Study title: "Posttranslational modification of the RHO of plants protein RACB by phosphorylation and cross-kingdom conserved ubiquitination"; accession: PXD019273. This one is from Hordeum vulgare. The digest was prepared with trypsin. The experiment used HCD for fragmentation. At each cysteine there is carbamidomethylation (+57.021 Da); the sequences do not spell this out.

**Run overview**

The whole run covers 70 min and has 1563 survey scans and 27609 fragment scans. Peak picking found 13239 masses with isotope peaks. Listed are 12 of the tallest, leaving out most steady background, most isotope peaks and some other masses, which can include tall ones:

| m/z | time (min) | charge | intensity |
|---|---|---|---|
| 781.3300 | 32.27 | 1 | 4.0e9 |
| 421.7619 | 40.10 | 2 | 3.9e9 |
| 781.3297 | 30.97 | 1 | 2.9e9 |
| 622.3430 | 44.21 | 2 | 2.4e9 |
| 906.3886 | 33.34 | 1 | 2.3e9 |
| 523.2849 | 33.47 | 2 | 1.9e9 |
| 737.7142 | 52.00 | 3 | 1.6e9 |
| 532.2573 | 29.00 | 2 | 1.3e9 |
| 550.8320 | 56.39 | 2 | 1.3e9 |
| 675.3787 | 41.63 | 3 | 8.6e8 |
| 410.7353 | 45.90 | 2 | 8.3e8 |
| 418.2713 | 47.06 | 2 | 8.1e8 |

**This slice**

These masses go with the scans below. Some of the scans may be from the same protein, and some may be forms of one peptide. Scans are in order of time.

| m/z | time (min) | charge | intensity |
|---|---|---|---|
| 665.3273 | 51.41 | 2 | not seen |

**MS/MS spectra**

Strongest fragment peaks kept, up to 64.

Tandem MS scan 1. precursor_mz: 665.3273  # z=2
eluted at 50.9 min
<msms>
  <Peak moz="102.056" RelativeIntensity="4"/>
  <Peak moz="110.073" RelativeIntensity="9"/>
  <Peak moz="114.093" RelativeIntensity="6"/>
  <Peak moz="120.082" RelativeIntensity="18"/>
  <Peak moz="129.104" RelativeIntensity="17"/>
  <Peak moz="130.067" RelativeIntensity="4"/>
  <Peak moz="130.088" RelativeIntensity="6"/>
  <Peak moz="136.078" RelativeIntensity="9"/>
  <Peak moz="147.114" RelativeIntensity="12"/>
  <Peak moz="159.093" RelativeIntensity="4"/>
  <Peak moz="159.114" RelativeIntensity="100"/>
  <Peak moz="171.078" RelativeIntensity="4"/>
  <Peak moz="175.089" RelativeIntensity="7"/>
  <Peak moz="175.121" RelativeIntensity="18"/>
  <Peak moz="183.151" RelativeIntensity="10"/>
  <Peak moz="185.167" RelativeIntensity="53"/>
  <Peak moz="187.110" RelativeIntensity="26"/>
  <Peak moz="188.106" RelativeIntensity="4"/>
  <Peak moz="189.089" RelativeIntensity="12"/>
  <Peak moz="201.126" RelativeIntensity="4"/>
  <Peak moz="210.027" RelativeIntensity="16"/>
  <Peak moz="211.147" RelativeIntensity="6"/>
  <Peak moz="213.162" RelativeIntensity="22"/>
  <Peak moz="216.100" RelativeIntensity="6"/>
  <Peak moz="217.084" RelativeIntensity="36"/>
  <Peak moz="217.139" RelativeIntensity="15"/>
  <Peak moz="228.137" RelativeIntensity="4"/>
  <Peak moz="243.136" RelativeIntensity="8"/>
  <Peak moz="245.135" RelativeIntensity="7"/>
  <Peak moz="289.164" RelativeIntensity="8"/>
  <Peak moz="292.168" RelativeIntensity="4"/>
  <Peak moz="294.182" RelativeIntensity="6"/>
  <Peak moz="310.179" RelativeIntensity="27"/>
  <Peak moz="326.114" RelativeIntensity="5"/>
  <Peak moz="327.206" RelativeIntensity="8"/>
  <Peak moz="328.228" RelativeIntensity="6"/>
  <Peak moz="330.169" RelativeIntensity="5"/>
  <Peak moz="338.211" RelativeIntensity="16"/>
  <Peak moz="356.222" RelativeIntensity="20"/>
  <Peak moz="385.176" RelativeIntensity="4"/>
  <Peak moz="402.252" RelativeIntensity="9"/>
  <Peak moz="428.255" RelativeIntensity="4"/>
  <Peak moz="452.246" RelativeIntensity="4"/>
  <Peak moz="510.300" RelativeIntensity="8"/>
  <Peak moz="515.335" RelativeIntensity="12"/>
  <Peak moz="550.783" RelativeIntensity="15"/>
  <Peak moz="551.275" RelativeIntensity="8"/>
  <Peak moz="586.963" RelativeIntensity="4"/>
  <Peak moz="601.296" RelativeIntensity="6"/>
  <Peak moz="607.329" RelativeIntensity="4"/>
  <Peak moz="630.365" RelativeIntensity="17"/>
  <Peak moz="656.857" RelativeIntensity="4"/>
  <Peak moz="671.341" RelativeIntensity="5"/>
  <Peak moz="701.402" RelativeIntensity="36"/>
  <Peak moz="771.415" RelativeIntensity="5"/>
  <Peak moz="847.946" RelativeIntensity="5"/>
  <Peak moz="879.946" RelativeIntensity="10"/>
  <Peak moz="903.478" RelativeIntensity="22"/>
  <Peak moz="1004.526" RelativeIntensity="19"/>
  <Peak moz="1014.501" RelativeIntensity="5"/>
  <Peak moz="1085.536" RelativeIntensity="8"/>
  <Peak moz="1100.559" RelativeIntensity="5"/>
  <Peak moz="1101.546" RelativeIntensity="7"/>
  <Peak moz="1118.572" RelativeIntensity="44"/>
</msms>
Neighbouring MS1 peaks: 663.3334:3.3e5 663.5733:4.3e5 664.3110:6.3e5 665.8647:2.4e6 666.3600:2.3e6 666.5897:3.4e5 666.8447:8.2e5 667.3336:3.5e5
Ions assigned:
y1 147.114
y2 310.179
y7 771.415
y9 1014.501
y10 1085.536
b2 245.135
y1-H2O 129.104
y1-NH3 130.088
y2-H2O 292.168
a2 217.139
immonium E 102.056
immonium F 120.082
immonium Y 136.078
Suggested sequence: MLANEGIGSFYK, probability 0.90

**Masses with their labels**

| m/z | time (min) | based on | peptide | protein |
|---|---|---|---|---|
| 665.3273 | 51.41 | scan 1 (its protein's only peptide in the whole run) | MLANEGIGSFYK | Predicted protein (F2D0V3) (rests on one peptide) |